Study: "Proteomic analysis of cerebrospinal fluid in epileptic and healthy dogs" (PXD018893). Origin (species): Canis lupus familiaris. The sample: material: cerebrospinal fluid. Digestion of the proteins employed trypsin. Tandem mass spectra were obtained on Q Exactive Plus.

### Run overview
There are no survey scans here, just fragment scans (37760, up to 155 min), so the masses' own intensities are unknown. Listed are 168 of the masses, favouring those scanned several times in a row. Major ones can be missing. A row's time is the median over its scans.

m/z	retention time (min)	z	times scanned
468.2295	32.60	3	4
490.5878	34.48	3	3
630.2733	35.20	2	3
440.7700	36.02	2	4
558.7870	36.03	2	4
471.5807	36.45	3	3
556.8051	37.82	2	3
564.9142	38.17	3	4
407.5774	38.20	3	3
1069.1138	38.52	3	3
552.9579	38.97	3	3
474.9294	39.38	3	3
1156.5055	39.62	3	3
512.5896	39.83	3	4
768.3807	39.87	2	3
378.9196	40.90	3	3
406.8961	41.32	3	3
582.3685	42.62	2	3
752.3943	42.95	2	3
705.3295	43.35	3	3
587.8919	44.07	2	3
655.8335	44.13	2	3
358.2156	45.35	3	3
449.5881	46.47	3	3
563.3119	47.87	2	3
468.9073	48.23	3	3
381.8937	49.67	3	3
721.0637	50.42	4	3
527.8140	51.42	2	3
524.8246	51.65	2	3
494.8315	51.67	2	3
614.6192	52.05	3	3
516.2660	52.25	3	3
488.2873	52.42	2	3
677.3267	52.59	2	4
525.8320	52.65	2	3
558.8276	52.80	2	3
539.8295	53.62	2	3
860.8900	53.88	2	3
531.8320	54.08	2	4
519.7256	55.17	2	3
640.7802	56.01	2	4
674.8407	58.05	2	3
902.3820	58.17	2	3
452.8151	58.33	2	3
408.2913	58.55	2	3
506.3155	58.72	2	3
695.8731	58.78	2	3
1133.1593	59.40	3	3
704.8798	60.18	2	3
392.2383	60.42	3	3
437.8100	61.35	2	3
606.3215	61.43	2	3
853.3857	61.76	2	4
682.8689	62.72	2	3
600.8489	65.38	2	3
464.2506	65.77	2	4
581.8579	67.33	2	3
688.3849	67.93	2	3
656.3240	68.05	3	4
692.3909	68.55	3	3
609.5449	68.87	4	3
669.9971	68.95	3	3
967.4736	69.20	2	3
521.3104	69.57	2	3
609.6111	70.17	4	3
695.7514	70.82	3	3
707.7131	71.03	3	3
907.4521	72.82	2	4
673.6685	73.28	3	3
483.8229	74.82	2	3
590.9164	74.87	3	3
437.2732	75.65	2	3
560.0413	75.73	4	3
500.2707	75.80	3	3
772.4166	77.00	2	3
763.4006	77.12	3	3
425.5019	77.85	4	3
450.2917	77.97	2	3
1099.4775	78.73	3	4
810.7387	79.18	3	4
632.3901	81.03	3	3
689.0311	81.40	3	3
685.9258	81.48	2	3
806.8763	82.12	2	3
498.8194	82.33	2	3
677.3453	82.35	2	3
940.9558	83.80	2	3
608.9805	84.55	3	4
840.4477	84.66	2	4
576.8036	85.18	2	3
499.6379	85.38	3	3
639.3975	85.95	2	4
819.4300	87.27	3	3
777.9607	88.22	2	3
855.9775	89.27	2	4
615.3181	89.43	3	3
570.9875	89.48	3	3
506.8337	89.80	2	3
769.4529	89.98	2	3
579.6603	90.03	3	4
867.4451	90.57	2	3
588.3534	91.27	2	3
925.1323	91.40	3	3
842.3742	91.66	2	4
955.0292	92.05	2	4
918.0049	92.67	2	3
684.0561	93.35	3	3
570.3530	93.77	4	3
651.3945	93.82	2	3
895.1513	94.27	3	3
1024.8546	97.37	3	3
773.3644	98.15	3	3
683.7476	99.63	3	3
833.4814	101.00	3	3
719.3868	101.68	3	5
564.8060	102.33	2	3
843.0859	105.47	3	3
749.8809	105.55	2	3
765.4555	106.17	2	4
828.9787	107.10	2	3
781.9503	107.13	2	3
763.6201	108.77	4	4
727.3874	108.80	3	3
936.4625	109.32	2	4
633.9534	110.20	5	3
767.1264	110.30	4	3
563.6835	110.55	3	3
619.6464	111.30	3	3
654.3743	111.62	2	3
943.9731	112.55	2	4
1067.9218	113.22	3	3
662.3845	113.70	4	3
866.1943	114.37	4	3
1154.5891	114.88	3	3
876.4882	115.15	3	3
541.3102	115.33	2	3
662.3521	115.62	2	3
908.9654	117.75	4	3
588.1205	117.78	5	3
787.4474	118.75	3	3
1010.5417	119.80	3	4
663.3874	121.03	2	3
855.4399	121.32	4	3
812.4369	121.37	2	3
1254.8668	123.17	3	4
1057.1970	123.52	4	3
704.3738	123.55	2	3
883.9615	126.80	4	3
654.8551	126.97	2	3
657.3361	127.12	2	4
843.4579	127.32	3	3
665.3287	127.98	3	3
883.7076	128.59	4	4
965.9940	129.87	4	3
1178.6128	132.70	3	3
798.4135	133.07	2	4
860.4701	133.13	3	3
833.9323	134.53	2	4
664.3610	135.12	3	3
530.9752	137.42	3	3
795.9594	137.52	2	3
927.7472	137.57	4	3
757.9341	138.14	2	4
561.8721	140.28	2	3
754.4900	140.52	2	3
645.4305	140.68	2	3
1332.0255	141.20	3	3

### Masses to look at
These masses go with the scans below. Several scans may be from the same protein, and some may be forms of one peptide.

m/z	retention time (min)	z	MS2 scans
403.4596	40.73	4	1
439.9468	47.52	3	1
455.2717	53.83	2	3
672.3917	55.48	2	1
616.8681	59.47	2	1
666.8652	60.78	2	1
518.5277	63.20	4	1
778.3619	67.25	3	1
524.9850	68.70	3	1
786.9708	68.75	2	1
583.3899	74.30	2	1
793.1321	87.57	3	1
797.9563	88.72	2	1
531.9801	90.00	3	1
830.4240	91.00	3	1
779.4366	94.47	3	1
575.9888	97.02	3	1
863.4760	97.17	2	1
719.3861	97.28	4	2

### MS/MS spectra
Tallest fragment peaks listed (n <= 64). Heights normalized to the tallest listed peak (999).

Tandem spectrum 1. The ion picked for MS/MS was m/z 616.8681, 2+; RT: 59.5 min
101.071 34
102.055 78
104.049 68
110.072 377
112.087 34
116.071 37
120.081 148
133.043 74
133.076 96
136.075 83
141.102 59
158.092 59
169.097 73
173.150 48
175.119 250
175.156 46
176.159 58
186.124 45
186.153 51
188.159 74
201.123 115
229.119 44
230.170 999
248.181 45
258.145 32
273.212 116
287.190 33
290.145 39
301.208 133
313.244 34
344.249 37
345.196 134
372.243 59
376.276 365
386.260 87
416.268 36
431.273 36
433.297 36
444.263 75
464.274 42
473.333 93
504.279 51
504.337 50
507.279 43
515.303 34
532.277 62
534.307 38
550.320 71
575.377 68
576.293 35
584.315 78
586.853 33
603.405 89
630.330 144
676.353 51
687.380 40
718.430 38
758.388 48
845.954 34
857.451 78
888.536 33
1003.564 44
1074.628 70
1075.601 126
Assignments:
376.276  y1
603.405  y3
718.430  y4
888.536  y6
345.196  b1
444.263  b2
515.303  b3
630.330  b4
758.388  b5
857.451  b6
416.268  a2
101.071  immonium Q
230.170  cleaved tag
Leading candidate: (+229.16)-DVADQVK(+229.16)
Confidence in the match: fairly high, 95%

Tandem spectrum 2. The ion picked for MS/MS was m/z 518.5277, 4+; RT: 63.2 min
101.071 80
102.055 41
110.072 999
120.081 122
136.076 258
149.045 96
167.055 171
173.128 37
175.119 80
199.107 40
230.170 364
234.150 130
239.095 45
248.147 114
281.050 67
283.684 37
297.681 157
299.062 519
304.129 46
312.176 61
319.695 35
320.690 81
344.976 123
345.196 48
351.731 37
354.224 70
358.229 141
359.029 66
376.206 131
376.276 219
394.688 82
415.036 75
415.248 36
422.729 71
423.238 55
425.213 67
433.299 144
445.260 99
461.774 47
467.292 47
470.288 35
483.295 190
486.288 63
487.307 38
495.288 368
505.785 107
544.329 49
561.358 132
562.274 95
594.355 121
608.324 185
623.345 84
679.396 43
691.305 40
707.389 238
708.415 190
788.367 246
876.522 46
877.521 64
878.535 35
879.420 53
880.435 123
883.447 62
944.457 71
Assignments:
175.119  y1
425.213  y3
562.274  y4
788.367  y6
394.688  y6^2+
944.457  y8
358.229  b1
495.288  b2
248.147  b2^2+
594.355  b3
297.681  b3^2+
354.224  b4^2+
505.785  b7-18^2+
467.292  a2
101.071  immonium Q
102.055  immonium E
110.072  immonium H
136.076  immonium Y
230.170  cleaved tag
Leading candidate: (+229.16)-QHVIYGTVGVPEHSYR
Confidence in the match: high, 99%

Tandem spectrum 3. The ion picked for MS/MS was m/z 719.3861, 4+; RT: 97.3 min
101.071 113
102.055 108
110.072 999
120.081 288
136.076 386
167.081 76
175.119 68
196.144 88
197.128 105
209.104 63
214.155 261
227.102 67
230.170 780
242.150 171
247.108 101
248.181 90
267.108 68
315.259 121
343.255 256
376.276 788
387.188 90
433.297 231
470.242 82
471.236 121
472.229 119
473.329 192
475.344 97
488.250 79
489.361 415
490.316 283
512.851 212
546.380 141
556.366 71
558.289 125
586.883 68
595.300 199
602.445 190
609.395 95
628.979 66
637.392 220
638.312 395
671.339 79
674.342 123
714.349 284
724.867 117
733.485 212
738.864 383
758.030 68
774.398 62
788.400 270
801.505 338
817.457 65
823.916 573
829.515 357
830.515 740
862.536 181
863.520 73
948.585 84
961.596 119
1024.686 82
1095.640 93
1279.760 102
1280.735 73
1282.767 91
Assignments:
376.276  y1
489.361  y2
602.445  y3
733.485  y4
862.536  y5
961.596  y6
674.342  b8^2+
738.864  b9^2+
788.400  b10^2+
823.916  b11^2+
595.300  b12^3+
638.312  b13^3+
671.339  b14^3+
714.349  b15^3+
758.030  b16^3+
1280.735  y9-18
209.104  AH internal
267.108  HE internal
102.055  immonium E
110.072  immonium H
230.170  cleaved tag
Leading candidate: (+229.16)-DTDK(+229.16)EEGNEVAHEVEMIIK(+229.16) as its M+1 isotope
Confidence in the match: high, 99%

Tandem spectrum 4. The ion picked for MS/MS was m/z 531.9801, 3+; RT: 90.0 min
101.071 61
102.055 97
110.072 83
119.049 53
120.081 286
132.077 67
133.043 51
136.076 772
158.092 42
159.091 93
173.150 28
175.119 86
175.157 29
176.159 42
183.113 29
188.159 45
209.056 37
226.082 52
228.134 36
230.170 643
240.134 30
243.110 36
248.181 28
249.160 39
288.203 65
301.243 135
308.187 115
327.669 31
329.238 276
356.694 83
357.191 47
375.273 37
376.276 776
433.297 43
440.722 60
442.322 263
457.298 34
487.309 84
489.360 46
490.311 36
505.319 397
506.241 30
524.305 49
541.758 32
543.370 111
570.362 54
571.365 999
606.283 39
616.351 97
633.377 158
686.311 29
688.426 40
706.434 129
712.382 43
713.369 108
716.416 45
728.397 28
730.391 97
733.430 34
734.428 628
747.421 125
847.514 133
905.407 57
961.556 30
Assignments:
376.276  y1
505.319  y2
633.377  y3
747.421  y4
329.238  b1
442.322  b2
571.365  b3
734.428  b4
847.514  b5
961.556  b6
487.309  y2-18
616.351  y3-17
308.187  y3-18^2+
730.391  y4-17
716.416  b4-18
301.243  a1
543.370  a3
706.434  a4
228.134  LN internal
243.110  NQ internal
101.071  immonium Q
102.055  immonium E
136.076  immonium Y
230.170  cleaved tag
Leading candidate: (+229.16)-VLEYLNQEK(+229.16)
Confidence in the match: high, 99%

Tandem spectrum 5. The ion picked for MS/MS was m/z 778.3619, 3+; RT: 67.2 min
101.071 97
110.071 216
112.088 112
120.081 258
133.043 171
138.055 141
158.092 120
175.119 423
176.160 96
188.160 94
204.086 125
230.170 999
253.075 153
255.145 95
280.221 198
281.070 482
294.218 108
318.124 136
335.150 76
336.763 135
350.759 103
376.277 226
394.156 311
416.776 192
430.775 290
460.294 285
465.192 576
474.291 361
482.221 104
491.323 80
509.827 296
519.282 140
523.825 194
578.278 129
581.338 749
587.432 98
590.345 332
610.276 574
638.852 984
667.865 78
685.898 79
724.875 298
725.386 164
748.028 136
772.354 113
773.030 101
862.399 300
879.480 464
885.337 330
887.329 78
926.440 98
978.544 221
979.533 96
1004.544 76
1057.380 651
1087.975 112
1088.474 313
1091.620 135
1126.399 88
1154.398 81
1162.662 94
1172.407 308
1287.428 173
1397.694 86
Assignments:
175.119  y1
335.150  y2
482.221  y3
610.276  y4
885.337  y6
1057.380  y8
1172.407  y9
1287.428  y10
587.432  b1
294.218  b1^2+
350.759  b2^2+
430.775  b3^2+
474.291  b4^2+
523.825  b5^2+
581.338  b6^2+
638.852  b7^2+
724.875  b9^2+
862.399  b11^2+
926.440  b12^2+
158.092  y1-17
318.124  y2-17
465.192  y3-17
1154.398  y9-18
772.354  precursor-18^3+
101.071  immonium Q
112.088  immonium R-17
120.081  immonium F
133.043  immonium C(cam)
230.170  cleaved tag
Leading candidate: (+229.16)-K(+229.16)LC(+57.02)SVDN(+0.98)GDC(+57.02)DQFC(+57.02)R
Confidence in the match: high, 99%

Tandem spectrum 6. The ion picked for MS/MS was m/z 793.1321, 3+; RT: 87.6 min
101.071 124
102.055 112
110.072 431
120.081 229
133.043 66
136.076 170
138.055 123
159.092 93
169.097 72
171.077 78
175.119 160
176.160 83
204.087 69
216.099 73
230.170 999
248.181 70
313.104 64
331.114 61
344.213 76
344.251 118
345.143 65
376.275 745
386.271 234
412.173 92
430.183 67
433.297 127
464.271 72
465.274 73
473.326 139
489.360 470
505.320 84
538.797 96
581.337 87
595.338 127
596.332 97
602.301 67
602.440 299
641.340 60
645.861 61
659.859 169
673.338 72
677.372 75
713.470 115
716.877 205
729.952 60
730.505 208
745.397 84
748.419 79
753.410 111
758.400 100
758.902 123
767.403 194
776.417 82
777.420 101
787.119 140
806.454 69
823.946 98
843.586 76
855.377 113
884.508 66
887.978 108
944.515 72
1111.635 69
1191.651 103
Assignments:
376.275  y1
489.360  y2
602.440  y3
730.505  y4
843.586  y5
386.271  b1
538.797  b11^2+
595.338  b12^2+
659.859  b13^2+
716.877  b14^2+
767.403  b15^2+
823.946  b16^2+
887.978  b17^2+
944.515  b18^2+
713.470  y4-17
758.400  b15-18^2+
787.119  precursor-17^3+
345.143  ENT internal
101.071  immonium Q
102.055  immonium E
230.170  cleaved tag
758.902  b15-18^2+ M+1
Leading candidate: (+229.16)-RPPGGPGGGGGLENTLQLIK(+229.16) as its M+1 isotope
Confidence in the match: high, 99%

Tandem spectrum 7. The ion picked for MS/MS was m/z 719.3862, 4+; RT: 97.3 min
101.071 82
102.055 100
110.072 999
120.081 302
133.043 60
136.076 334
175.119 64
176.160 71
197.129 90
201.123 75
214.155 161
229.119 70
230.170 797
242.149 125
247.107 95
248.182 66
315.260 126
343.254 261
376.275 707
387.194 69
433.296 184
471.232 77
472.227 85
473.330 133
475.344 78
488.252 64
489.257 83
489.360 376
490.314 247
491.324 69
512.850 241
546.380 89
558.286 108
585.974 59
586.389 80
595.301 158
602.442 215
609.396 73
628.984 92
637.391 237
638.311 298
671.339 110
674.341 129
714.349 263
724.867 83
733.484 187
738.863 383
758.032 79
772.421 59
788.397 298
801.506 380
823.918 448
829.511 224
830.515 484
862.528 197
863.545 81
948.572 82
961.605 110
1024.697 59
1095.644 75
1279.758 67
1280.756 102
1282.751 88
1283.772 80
Assignments:
376.275  y1
489.360  y2
602.442  y3
733.484  y4
862.528  y5
961.605  y6
674.341  b8^2+
738.863  b9^2+
788.397  b10^2+
823.918  b11^2+
595.301  b12^3+
638.311  b13^3+
671.339  b14^3+
714.349  b15^3+
758.032  b16^3+
201.123  EV-28 internal
229.119  EV internal
102.055  immonium E
110.072  immonium H
230.170  cleaved tag
Leading candidate: (+229.16)-DTDK(+229.16)EEGNEVAHEVEMIIK(+229.16) as its M+1 isotope
Confidence in the match: high, 99%

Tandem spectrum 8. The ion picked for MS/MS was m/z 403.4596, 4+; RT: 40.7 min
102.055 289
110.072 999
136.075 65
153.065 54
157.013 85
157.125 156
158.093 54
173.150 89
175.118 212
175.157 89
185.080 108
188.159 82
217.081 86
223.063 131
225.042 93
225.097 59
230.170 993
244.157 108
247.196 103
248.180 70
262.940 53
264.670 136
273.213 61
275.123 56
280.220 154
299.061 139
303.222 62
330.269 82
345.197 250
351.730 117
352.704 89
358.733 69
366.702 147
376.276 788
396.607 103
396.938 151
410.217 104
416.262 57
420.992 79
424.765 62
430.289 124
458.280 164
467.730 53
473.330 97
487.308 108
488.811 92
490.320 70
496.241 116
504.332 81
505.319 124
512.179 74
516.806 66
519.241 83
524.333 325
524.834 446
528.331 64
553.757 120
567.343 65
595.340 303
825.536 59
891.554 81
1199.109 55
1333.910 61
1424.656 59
Assignments:
376.276  y1
505.319  y2
345.197  b1
458.280  b2
595.340  b3
366.702  b4^2+
410.217  b5^2+
467.730  b6^2+
496.241  b7^2+
553.757  b8^2+
487.308  y2-18
244.157  y2-18^2+
430.289  a2
567.343  a3
102.055  immonium E
110.072  immonium H
230.170  cleaved tag
Leading candidate: (+229.16)-DLHHSN(+0.98)GDEK(+229.16)
Confidence in the match: high, 98%

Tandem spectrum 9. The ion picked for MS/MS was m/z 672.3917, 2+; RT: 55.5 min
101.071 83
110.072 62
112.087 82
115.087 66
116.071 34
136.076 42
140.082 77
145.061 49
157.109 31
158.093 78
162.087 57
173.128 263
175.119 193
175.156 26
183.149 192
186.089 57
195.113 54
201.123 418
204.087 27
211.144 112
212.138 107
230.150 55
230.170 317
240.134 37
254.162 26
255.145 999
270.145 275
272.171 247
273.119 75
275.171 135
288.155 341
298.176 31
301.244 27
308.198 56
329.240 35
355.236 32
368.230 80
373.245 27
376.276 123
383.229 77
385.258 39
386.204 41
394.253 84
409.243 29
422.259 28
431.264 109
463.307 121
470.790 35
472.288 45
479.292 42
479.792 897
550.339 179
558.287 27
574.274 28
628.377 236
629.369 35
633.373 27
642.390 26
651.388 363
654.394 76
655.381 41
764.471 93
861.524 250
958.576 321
Assignments:
376.276  y1
463.307  y2
550.339  y3
651.388  y4
764.471  y5
861.524  y6
431.264  y6^2+
958.576  y7
479.792  y7^2+
201.123  b2
386.204  b4
633.373  y4-18
422.259  y6-18^2+
470.790  y7-18^2+
240.134  b3-18
173.128  a2
230.150  a3
145.061  SG internal
158.093  GQ-28 internal
183.149  PI-28 internal
186.089  GQ internal
195.113  PP internal
211.144  PI internal
273.119  SGQ internal
308.198  PPI internal
409.243  PPIT internal
101.071  immonium Q
230.170  cleaved tag
Leading candidate: LSGQPPITSSK(+229.16)
Confidence in the match: high, 99%

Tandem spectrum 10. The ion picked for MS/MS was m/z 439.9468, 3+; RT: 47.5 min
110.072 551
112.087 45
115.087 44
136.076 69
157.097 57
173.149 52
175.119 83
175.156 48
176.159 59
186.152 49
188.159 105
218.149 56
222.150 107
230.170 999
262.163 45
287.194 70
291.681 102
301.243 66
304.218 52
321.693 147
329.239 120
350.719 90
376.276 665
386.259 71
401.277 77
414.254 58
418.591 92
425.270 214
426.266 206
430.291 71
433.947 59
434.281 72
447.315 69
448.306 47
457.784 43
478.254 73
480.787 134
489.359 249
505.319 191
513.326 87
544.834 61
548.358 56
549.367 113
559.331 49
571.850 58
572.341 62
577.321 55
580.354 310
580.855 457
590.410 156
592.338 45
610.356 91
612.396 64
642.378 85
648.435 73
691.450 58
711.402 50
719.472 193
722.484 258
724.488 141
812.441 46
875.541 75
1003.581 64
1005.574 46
Assignments:
376.276  y1
489.359  y2
590.410  y3
691.450  y4
875.541  y6
287.194  b1
222.150  b2^2+
426.266  b2-17
262.163  b3-17^2+
610.356  b4-17
711.402  b5-17
812.441  b6-17
433.947  precursor-18^3+
112.087  immonium R-17
230.170  cleaved tag
434.281  precursor-18^3+ M+1
Leading candidate: (+229.16)-GRPSTTLK(+229.16)
Confidence in the match: high, 99%

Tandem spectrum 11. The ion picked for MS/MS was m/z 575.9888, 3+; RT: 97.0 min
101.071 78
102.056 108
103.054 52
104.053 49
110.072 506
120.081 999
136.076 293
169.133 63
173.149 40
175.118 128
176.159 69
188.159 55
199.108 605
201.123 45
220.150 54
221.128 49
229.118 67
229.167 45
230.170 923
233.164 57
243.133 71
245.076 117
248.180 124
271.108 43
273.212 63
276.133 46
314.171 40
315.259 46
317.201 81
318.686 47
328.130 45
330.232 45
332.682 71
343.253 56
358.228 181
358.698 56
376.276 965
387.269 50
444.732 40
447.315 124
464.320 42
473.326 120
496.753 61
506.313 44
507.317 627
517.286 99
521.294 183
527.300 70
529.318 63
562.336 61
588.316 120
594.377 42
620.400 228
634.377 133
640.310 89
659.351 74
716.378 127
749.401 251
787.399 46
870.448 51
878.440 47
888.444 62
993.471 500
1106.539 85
Assignments:
376.276  y1
507.317  y2
620.400  y3
358.228  b1
521.294  b2
634.377  b3
749.401  b4
878.440  b5
993.471  b6
330.232  a1
101.071  immonium Q
102.056  immonium E
104.053  immonium M
136.076  immonium Y
230.170  cleaved tag
Leading candidate: (+229.16)-QYLDEDLLMK(+229.16)
Confidence in the match: high, 99%

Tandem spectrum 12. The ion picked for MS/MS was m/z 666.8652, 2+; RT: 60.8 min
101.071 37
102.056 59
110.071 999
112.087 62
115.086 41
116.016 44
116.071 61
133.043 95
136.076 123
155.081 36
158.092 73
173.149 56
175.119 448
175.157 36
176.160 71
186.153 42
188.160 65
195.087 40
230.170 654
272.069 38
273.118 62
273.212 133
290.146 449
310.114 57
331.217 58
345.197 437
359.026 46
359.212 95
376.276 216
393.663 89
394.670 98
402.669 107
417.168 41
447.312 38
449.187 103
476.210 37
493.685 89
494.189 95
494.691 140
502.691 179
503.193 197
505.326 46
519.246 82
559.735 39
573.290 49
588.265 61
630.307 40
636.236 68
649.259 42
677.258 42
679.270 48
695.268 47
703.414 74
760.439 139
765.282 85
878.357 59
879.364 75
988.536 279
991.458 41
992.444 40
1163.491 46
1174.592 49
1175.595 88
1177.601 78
Assignments:
376.276  y1
505.326  y2
703.414  y4
760.439  y5
988.536  y7
345.197  b1
573.290  b3
630.307  b4
102.056  immonium E
230.170  cleaved tag
Leading candidate: (+229.16)-DPMGPTEK(+229.16)
Confidence in the match: high, 98%

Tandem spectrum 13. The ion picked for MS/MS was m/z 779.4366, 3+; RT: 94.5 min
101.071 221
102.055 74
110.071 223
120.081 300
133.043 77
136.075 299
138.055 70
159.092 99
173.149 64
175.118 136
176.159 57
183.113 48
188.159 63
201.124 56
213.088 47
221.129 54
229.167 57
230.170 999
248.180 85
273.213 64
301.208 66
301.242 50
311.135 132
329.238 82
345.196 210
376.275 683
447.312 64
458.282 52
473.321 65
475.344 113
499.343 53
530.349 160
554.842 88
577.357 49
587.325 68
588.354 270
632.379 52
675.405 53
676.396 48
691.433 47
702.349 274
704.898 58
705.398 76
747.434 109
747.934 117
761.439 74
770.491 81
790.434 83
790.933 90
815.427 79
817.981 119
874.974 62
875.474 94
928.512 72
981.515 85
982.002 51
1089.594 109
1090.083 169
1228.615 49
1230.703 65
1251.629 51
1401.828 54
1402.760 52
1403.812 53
Assignments:
376.275  y1
588.354  y3
554.842  y5^2+
676.396  y8^2+
704.898  y9^2+
761.439  y10^2+
817.981  y11^2+
345.196  b1
458.282  b2
587.325  b3
702.349  b4
815.427  b5
928.512  b6
1228.615  b10
874.974  b12^2+
102.055  immonium E
136.075  immonium Y
230.170  cleaved tag
705.398  y9^2+ M+1
875.474  b12^2+ M+1
Leading candidate: (+229.16)-DLEDILGGGEYK(+229.16)PDK(+229.16)
Confidence in the match: high, 99%

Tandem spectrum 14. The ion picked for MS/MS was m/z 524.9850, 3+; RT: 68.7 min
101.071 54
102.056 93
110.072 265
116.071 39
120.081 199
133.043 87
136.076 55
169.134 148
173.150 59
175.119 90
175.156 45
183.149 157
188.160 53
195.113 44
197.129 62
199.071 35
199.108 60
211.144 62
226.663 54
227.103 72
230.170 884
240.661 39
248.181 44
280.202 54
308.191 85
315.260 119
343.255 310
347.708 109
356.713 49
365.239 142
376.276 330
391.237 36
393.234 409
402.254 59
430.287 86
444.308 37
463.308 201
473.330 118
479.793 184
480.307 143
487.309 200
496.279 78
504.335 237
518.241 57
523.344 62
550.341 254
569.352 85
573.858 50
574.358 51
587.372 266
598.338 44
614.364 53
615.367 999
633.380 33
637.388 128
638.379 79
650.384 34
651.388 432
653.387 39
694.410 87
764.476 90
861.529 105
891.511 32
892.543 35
Relative to scan 9, the neutral mass is about 229.16 Da heavier. The peaks in common include that scan's y1, y2, y3, y4, y5, y6 and y7^2+. Shifted by that mass: scan 9's b2 to 430.287, b4 to 615.367.
Assignments:
376.276  y1
463.308  y2
550.341  y3
651.388  y4
764.476  y5
861.529  y6
479.793  y7^2+
343.255  b1
430.287  b2
487.309  b3
615.367  b4
633.380  y4-18
598.338  b4-17
694.410  b5-18
315.260  a1
587.372  a4
496.279  PPITS internal
101.071  immonium Q
230.170  cleaved tag
Leading candidate: (+229.16)-LSGQPPITSSK(+229.16)
Confidence in the match: high, 99%

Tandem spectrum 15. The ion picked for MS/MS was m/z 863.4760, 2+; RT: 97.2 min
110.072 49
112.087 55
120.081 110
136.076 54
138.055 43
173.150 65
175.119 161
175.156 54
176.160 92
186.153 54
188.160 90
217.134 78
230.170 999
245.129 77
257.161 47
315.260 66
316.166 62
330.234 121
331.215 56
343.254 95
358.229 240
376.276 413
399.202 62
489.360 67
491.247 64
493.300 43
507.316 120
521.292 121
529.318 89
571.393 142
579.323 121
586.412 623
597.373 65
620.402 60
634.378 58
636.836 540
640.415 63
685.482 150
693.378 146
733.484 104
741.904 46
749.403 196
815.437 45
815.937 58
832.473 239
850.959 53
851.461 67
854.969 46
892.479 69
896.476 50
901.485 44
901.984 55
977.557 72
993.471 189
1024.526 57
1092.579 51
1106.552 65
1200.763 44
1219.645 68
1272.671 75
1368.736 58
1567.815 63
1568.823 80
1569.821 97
Same neutral mass as scan 11, in a different charge state and at about the same time. The peaks in common include that scan's b1, b2, b3, b4, b6, y1, y2 and y3.
Assignments:
376.276  y1
507.316  y2
620.402  y3
733.484  y4
977.557  y6
1092.579  y7
1368.736  y9
358.229  b1
521.292  b2
634.378  b3
749.403  b4
993.471  b6
1106.552  b7
1219.645  b8
330.234  a1
493.300  a2
854.969  precursor-17^2+
136.076  immonium Y
230.170  cleaved tag
Leading candidate: (+229.16)-QYLDEDLLMK(+229.16)
Confidence in the match: high, 99%

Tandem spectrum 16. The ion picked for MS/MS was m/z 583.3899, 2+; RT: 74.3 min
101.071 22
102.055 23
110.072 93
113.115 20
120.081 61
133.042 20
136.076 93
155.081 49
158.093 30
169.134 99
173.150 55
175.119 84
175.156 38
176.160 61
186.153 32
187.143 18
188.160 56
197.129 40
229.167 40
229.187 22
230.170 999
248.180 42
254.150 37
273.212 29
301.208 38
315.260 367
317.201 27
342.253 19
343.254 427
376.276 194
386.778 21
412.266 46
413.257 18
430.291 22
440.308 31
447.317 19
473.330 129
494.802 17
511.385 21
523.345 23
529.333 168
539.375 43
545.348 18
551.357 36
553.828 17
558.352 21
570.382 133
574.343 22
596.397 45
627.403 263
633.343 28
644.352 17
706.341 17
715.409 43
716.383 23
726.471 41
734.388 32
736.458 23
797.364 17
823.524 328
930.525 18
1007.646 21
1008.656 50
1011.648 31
Assignments:
376.276  y1
473.330  y2
570.382  y3
627.403  y4
726.471  y5
823.524  y6
412.266  y6^2+
343.254  b1
440.308  b2
539.375  b3
596.397  b4
315.260  a1
511.385  a3
155.081  GP internal
169.134  PV-28 internal
197.129  PV internal
254.150  PVG internal
230.170  cleaved tag
Leading candidate: (+229.16)-LPVGPPK(+229.16)
Confidence in the match: high, 99%

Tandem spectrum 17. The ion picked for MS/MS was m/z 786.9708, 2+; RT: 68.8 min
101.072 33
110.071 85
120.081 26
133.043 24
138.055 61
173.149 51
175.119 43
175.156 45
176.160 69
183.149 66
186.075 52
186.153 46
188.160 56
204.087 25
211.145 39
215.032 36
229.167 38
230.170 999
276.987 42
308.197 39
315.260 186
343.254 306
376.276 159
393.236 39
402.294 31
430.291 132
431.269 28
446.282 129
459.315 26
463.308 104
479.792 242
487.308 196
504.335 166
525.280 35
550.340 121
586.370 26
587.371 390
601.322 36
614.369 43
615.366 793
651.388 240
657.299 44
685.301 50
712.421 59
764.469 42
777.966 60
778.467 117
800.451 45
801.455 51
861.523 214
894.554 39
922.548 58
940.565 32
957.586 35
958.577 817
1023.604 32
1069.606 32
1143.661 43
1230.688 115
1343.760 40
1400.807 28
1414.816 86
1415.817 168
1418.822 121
Same neutral mass as scan 14, in a different charge state and at about the same time. The peaks in common include scan 14's b4, y1, y2, y3, y4, y5, y6 and y7^2+.
Assignments:
376.276  y1
463.308  y2
550.340  y3
651.388  y4
764.469  y5
861.523  y6
431.269  y6^2+
958.577  y7
479.792  y7^2+
1143.661  y9
1230.688  y10
343.254  b1
430.291  b2
487.308  b3
615.366  b4
712.421  b5
922.548  b7
1023.604  b8
446.282  y2-17
940.565  y7-18
1069.606  y8-17
315.260  a1
402.294  a2
459.315  a3
587.371  a4
777.966  precursor-18^2+
183.149  PI-28 internal
211.145  PI internal
308.197  PPI internal
101.072  immonium Q
230.170  cleaved tag
Leading candidate: (+229.16)-LSGQPPITSSK(+229.16)
Confidence in the match: high, 99%

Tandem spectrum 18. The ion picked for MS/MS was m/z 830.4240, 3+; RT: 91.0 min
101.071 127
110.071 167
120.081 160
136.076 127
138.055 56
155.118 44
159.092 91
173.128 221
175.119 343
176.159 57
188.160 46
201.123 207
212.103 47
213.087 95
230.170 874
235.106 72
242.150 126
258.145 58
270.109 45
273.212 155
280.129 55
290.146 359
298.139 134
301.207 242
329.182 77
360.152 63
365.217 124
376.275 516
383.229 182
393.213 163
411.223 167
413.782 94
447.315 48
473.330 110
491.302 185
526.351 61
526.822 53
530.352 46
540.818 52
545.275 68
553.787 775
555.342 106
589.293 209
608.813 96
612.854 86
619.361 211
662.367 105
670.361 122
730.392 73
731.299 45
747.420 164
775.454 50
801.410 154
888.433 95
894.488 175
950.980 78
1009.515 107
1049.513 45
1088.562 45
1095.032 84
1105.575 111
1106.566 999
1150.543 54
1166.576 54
Assignments:
175.119  y1
290.146  y2
589.293  y5
888.433  y8
1150.543  y10
1095.032  y18^2+
301.207  b1
413.782  b4^2+
555.342  b7^2+
612.854  b8^2+
670.361  b9^2+
801.410  b11^2+
950.980  b14^2+
273.212  a1
526.351  PAK(+229.16) internal
120.081  immonium F
230.170  cleaved tag
Leading candidate: (+229.16)-APAK(+229.16)PADDDFDLADALDDR
Confidence in the match: high, 99%

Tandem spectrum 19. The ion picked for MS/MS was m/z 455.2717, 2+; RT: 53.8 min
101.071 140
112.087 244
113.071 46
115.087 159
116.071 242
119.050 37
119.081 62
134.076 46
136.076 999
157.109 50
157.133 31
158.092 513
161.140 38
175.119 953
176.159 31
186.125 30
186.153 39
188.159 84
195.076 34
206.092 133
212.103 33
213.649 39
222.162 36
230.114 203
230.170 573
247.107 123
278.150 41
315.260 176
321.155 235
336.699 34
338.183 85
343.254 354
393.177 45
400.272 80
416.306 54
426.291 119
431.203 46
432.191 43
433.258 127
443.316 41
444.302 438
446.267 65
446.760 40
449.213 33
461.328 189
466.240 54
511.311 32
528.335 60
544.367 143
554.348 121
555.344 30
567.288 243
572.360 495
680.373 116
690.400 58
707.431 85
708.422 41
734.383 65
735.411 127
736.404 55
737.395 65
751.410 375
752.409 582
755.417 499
Assignments:
230.114  y3
466.240  y5
567.288  y6
343.254  b1
444.302  b2
212.103  y3-18
426.291  b2-18
315.260  a1
416.306  a2
446.267  precursor-18^2+
446.760  precursor-17^2+
230.170  cleaved tag
Leading candidate: (+229.16)-LTHVGPG
Confidence in the match: medium, 80%

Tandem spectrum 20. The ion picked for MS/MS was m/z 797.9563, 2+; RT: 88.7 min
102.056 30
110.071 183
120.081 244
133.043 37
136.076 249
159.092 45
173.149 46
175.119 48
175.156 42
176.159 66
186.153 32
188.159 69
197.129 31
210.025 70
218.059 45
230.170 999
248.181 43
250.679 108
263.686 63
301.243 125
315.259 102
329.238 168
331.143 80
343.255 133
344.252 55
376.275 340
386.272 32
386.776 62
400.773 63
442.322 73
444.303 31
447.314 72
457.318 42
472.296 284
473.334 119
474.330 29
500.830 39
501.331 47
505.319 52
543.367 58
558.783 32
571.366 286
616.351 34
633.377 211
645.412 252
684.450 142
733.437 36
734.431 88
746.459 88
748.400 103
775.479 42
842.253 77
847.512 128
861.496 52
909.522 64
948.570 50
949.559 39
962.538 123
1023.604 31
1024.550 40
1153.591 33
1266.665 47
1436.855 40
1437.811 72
Relative to scan 4, the neutral mass is about 0.98 Da heavier. Shared peaks include scan 4's b1, b2, b3, b4, b5, y1, y2 and y3. Moved by the same mass: scan 4's b6 to 962.538, y4 to 748.400.
Assignments:
376.275  y1
505.319  y2
633.377  y3
748.400  y4
861.496  y5
1024.550  y6
1153.591  y7
1266.665  y8
329.238  b1
442.322  b2
571.366  b3
734.431  b4
847.512  b5
962.538  b6
616.351  y3-17
301.243  a1
543.367  a3
102.056  immonium E
136.076  immonium Y
230.170  cleaved tag
Leading candidate: (+229.16)-VLEYLN(+0.98)QEK(+229.16)
Confidence in the match: high, 99%

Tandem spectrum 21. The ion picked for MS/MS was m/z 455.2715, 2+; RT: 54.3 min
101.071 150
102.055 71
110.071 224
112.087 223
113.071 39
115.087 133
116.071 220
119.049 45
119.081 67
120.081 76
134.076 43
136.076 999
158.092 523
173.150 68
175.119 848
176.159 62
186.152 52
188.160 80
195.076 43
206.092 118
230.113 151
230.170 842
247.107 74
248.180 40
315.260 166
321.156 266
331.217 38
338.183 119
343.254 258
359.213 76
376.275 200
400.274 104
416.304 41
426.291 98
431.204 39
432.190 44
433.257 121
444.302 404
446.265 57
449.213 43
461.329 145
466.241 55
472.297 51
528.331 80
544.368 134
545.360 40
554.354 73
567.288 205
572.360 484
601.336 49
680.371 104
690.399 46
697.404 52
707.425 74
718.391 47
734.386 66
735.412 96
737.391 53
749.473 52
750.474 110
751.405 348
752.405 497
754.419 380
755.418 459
Assignments: none
Leading candidate: unidentified

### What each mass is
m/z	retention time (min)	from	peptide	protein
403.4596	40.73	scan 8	(+229.16)-DLHHSN(+0.98)GDEK(+229.16)	GALNT2
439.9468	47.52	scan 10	(+229.16)-GRPSTTLK(+229.16)	F10
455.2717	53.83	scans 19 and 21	(+229.16)-LTHVGPG (uncertain)	PARK7, if the peptide is right
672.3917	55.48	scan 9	LSGQPPITSSK(+229.16)	THY1
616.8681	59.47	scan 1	(+229.16)-DVADQVK(+229.16)	PARK7
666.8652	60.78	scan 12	(+229.16)-DPMGPTEK(+229.16)	OLFML3
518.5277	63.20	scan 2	(+229.16)-QHVIYGTVGVPEHSYR	THY1
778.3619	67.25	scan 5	(+229.16)-K(+229.16)LC(+57.02)SVDN(+0.98)GDC(+57.02)DQFC(+57.02)R	F10
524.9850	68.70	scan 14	(+229.16)-LSGQPPITSSK(+229.16)	THY1
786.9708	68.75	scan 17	(+229.16)-LSGQPPITSSK(+229.16)	THY1
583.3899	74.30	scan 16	(+229.16)-LPVGPPK(+229.16)	SCG2
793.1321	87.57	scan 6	(+229.16)-RPPGGPGGGGGLENTLQLIK(+229.16) as its M+1 isotope	OLFML3
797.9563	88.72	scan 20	(+229.16)-VLEYLN(+0.98)QEK(+229.16)	SCG2
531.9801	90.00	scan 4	(+229.16)-VLEYLNQEK(+229.16)	SCG2
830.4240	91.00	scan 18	(+229.16)-APAK(+229.16)PADDDFDLADALDDR	CD99L2
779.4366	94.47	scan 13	(+229.16)-DLEDILGGGEYK(+229.16)PDK(+229.16)	CD99L2
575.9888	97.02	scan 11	(+229.16)-QYLDEDLLMK(+229.16)	SCG2
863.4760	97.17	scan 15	(+229.16)-QYLDEDLLMK(+229.16)	SCG2
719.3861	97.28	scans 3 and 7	(+229.16)-DTDK(+229.16)EEGNEVAHEVEMIIK(+229.16) as its M+1 isotope	F10

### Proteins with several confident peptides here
- Scans 2, 9, 14 and 17: 2 peptides of Thy-1 membrane glycoprotein (THY1, A0A8C0Z1H7). These scans cover residues 60-75 and 108-118 of its 161 residues.
- Scans 3, 5, 7 and 10: 3 peptides of Coagulation factor X (F10, A0A8C0S477). These scans cover residues 134-148, 304-322 and 383-390 of its 493 residues.
- Scans 4, 11, 15, 16 and 20: 3 peptides of Secretogranin-2 (SCG2, A0A8I3NTU0). These scans cover residues 567-573 and 581-599 of its 615 residues.
- Scans 6 and 12: 2 peptides of Olfactomedin like 3 (OLFML3, A0A8C0PP62). These scans cover residues 162-169 and 225-244 of its 407 residues.
- Scans 13 and 18: 2 peptides of CD99 antigen-like protein 2 (CD99L2, A0A8C0SXW4). These scans cover residues 295-313 and 334-348 of its 449 residues.